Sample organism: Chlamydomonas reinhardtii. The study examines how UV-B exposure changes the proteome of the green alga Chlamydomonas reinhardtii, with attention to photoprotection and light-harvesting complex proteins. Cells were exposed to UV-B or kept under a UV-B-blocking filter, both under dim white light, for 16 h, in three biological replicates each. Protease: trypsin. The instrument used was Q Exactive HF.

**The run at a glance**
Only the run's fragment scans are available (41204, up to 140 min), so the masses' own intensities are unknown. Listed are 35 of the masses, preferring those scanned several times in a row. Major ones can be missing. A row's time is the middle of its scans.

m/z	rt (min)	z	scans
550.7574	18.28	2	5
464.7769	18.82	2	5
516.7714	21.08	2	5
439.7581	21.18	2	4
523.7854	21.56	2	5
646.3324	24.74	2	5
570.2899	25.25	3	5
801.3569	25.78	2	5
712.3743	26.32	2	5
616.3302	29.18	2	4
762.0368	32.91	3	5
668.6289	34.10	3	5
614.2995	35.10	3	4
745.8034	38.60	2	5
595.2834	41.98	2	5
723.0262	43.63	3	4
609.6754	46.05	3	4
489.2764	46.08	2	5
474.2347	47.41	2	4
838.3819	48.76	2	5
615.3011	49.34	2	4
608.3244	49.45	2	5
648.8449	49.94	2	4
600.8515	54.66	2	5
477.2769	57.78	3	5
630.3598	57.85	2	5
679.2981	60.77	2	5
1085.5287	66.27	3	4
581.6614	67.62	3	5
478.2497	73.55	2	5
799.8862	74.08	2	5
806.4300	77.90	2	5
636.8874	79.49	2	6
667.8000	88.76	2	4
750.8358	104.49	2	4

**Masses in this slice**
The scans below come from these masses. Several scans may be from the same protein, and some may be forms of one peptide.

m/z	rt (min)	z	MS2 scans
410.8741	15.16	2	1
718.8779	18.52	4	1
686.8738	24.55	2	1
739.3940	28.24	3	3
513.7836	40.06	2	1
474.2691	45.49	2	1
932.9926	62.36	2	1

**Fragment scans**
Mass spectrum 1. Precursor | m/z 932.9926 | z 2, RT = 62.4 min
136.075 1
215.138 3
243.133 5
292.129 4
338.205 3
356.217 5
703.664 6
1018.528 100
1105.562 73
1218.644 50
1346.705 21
Labelled peaks: {"1018.528": "y_8", "1105.562": "y_9 +S", "1218.644": "y_10 +L", "1346.705": "y_11 +Q", "243.133": "b_2 +EI", "356.217": "b_3 +L", "338.205": "b_3-18", "215.138": "a_2", "292.129": "internal YQ", "136.075": "Y immonium"}
Top candidate: EILYQLSPYQQDVIR (90%)

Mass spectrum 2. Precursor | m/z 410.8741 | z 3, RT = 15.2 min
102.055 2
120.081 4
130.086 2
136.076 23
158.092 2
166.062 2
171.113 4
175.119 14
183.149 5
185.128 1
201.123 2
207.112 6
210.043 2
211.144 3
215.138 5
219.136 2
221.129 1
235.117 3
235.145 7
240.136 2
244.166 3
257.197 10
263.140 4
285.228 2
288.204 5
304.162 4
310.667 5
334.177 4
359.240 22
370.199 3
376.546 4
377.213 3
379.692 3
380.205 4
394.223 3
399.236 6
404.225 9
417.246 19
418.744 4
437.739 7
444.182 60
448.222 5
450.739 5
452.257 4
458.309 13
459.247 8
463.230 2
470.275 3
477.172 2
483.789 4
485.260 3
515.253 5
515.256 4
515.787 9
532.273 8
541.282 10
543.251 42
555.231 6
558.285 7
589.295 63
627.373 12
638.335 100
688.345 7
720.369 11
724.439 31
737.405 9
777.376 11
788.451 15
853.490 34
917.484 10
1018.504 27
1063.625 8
Labelled peaks: {"175.119": "y_1 +R", "304.162": "y_2 +E", "417.246": "y_3 +L", "532.273": "y_4 +D", "589.295": "y_5 +G", "394.223": "y_7^2 +VV", "444.182": "b_4", "543.251": "b_5 +V", "158.092": "y_1-17", "399.236": "y_3-18", "515.256": "a_5", "102.055": "E immonium"}
Top candidate: GRDDVVGDLER (99%)

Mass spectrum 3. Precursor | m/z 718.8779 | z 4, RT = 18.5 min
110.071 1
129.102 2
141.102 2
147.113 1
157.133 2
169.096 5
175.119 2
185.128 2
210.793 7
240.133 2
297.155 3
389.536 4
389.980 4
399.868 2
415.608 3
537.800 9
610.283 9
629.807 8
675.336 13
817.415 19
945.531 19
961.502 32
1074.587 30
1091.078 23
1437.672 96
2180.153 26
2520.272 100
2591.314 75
Labelled peaks: {"147.113": "y_1 +K", "675.336": "y_5", "961.502": "y_8 +ASK", "1074.587": "y_9 +I", "537.800": "y_9^2", "2180.153": "y_20", "2520.272": "y_24", "2591.314": "y_25 +A", "185.128": "b_2 +AL", "129.102": "y_1-18", "1091.078": "b_23-17^2", "157.133": "a_2", "141.102": "internal PA-28", "169.096": "internal PA", "240.133": "internal PAA", "297.155": "internal PAAG"}
Top candidate: ALPAAGPDGVRPPSPNDSVIASKENERK (90%)

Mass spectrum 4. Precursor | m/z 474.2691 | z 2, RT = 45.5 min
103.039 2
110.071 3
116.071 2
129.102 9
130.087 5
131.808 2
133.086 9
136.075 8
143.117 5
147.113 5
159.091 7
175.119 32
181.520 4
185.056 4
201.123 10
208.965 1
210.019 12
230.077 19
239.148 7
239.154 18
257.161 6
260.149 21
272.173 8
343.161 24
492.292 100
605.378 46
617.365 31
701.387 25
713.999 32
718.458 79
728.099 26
Labelled peaks: {"175.119": "y_1 +R", "492.292": "y_4 +FAV", "605.378": "y_5 +L", "718.458": "y_6 +L", "230.077": "b_2 +ND", "343.161": "b_3 +L", "257.161": "y_2-17"}
Top candidate: NDLLFAVR (95%)

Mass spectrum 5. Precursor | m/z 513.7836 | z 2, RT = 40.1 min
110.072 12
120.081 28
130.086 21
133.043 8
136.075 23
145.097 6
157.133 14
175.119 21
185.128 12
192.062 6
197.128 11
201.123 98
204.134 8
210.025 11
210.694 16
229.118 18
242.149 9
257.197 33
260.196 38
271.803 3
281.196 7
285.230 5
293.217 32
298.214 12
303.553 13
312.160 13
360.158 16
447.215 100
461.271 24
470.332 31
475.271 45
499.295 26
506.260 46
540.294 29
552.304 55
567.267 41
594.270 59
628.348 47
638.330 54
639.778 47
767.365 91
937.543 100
Labelled peaks: none
Top candidate: not identified

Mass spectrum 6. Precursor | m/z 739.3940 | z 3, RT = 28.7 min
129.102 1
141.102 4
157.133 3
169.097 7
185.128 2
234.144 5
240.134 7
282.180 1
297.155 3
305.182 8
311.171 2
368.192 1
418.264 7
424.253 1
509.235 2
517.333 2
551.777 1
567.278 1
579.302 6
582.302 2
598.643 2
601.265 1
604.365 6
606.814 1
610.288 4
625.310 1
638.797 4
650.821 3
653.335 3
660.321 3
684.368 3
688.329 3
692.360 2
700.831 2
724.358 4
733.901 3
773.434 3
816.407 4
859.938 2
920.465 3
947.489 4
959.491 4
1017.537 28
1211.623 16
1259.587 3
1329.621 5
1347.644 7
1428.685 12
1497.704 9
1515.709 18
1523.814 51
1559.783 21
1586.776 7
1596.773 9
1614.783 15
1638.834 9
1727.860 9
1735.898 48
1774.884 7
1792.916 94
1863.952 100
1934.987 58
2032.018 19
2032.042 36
Against scan 3, this peptide measures about 656.32 Da lighter. Shared peaks include scan 3's b_2. Moved by the same mass: scan 3's y_8 to 305.182 (y_3 here), y_9 to 418.264 (y_4 here), y_20 to 1523.814 (y_15 here), y_24 to 1863.952 (y_19 here), y_25 to 1934.987 (y_20 here).
Labelled peaks: {"234.144": "y_2 +SK", "305.182": "y_3 +A", "418.264": "y_4 +I", "517.333": "y_5 +V", "604.365": "y_6 +S", "1211.623": "y_12", "684.368": "y_13^2 +R", "733.901": "y_14^2 +V", "1523.814": "y_15 +G", "1638.834": "y_16 +D", "1735.898": "y_17 +P", "1792.916": "y_18 +G", "1863.952": "y_19 +A", "1934.987": "y_20 +A", "2032.042": "y_21 +P", "185.128": "b_2 +AL", "282.180": "b_3 +P", "424.253": "b_5 +AA", "129.102": "y_1-18", "816.407": "y_8-17", "859.938": "y_17-17^2", "959.491": "y_20-17^2", "947.489": "b_20-18^2", "157.133": "a_2", "141.102": "internal PA-28", "169.097": "internal PA", "240.134": "internal PAA", "297.155": "internal PAAG", "509.235": "internal PAAGPD"}
Top candidate: ALPAAGPDGVRPPSPNDSVIASK (98%)

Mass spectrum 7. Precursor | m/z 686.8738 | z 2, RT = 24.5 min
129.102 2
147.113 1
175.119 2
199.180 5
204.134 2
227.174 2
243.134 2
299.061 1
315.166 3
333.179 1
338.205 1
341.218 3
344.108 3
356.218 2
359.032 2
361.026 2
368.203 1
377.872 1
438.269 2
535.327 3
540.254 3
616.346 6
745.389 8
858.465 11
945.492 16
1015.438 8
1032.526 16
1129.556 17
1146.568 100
Labelled peaks: {"175.119": "y_1 +R", "616.346": "y_6", "745.389": "y_7 +E", "858.465": "y_8 +L", "945.492": "y_9 +S", "1032.526": "y_10 +S", "1146.568": "y_11 +N", "227.174": "b_2 +II", "341.218": "b_3 +N", "1129.556": "y_11-17", "199.180": "a_2", "243.134": "internal LE", "315.166": "internal INS", "338.205": "internal LEL-18", "356.218": "internal LEL"}
Top candidate: IINSSLELSSGPR (99%)

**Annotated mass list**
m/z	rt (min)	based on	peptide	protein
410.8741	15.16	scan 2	GRDDVVGDLER	DNA-directed RNA polymerase subunit (A0A2K3D4R2)
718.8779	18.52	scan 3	ALPAAGPDGVRPPSPNDSVIASKENERK	Uncharacterized protein (A8J635)
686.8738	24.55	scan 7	IINSSLELSSGPR	DNA-directed RNA polymerase subunit (A0A2K3D4R2)
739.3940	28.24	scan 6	ALPAAGPDGVRPPSPNDSVIASK	Uncharacterized protein (A8J635)
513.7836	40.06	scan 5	unknown	-
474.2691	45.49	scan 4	NDLLFAVR	SM/Sec1-family protein (A0A2K3DK28)
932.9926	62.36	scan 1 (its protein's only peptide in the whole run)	EILYQLSPYQQDVIR	Mitochondrial ubiquinol-cytochrome c oxidoreductase subunit 8 (A8J7I9) (rests on one peptide)

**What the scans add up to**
- Scans 2 and 7: 2 peptides of DNA-directed RNA polymerase subunit (CHLRE_12g529600v5, A0A2K3D4R2). These scans cover residues 264-274 and 491-503 of its 1909 residues.
- Scans 3 and 6: 2 peptides of Uncharacterized protein (CHLRE_12g519300v5, A8J635). These scans cover residues 122-149 of its 258 residues.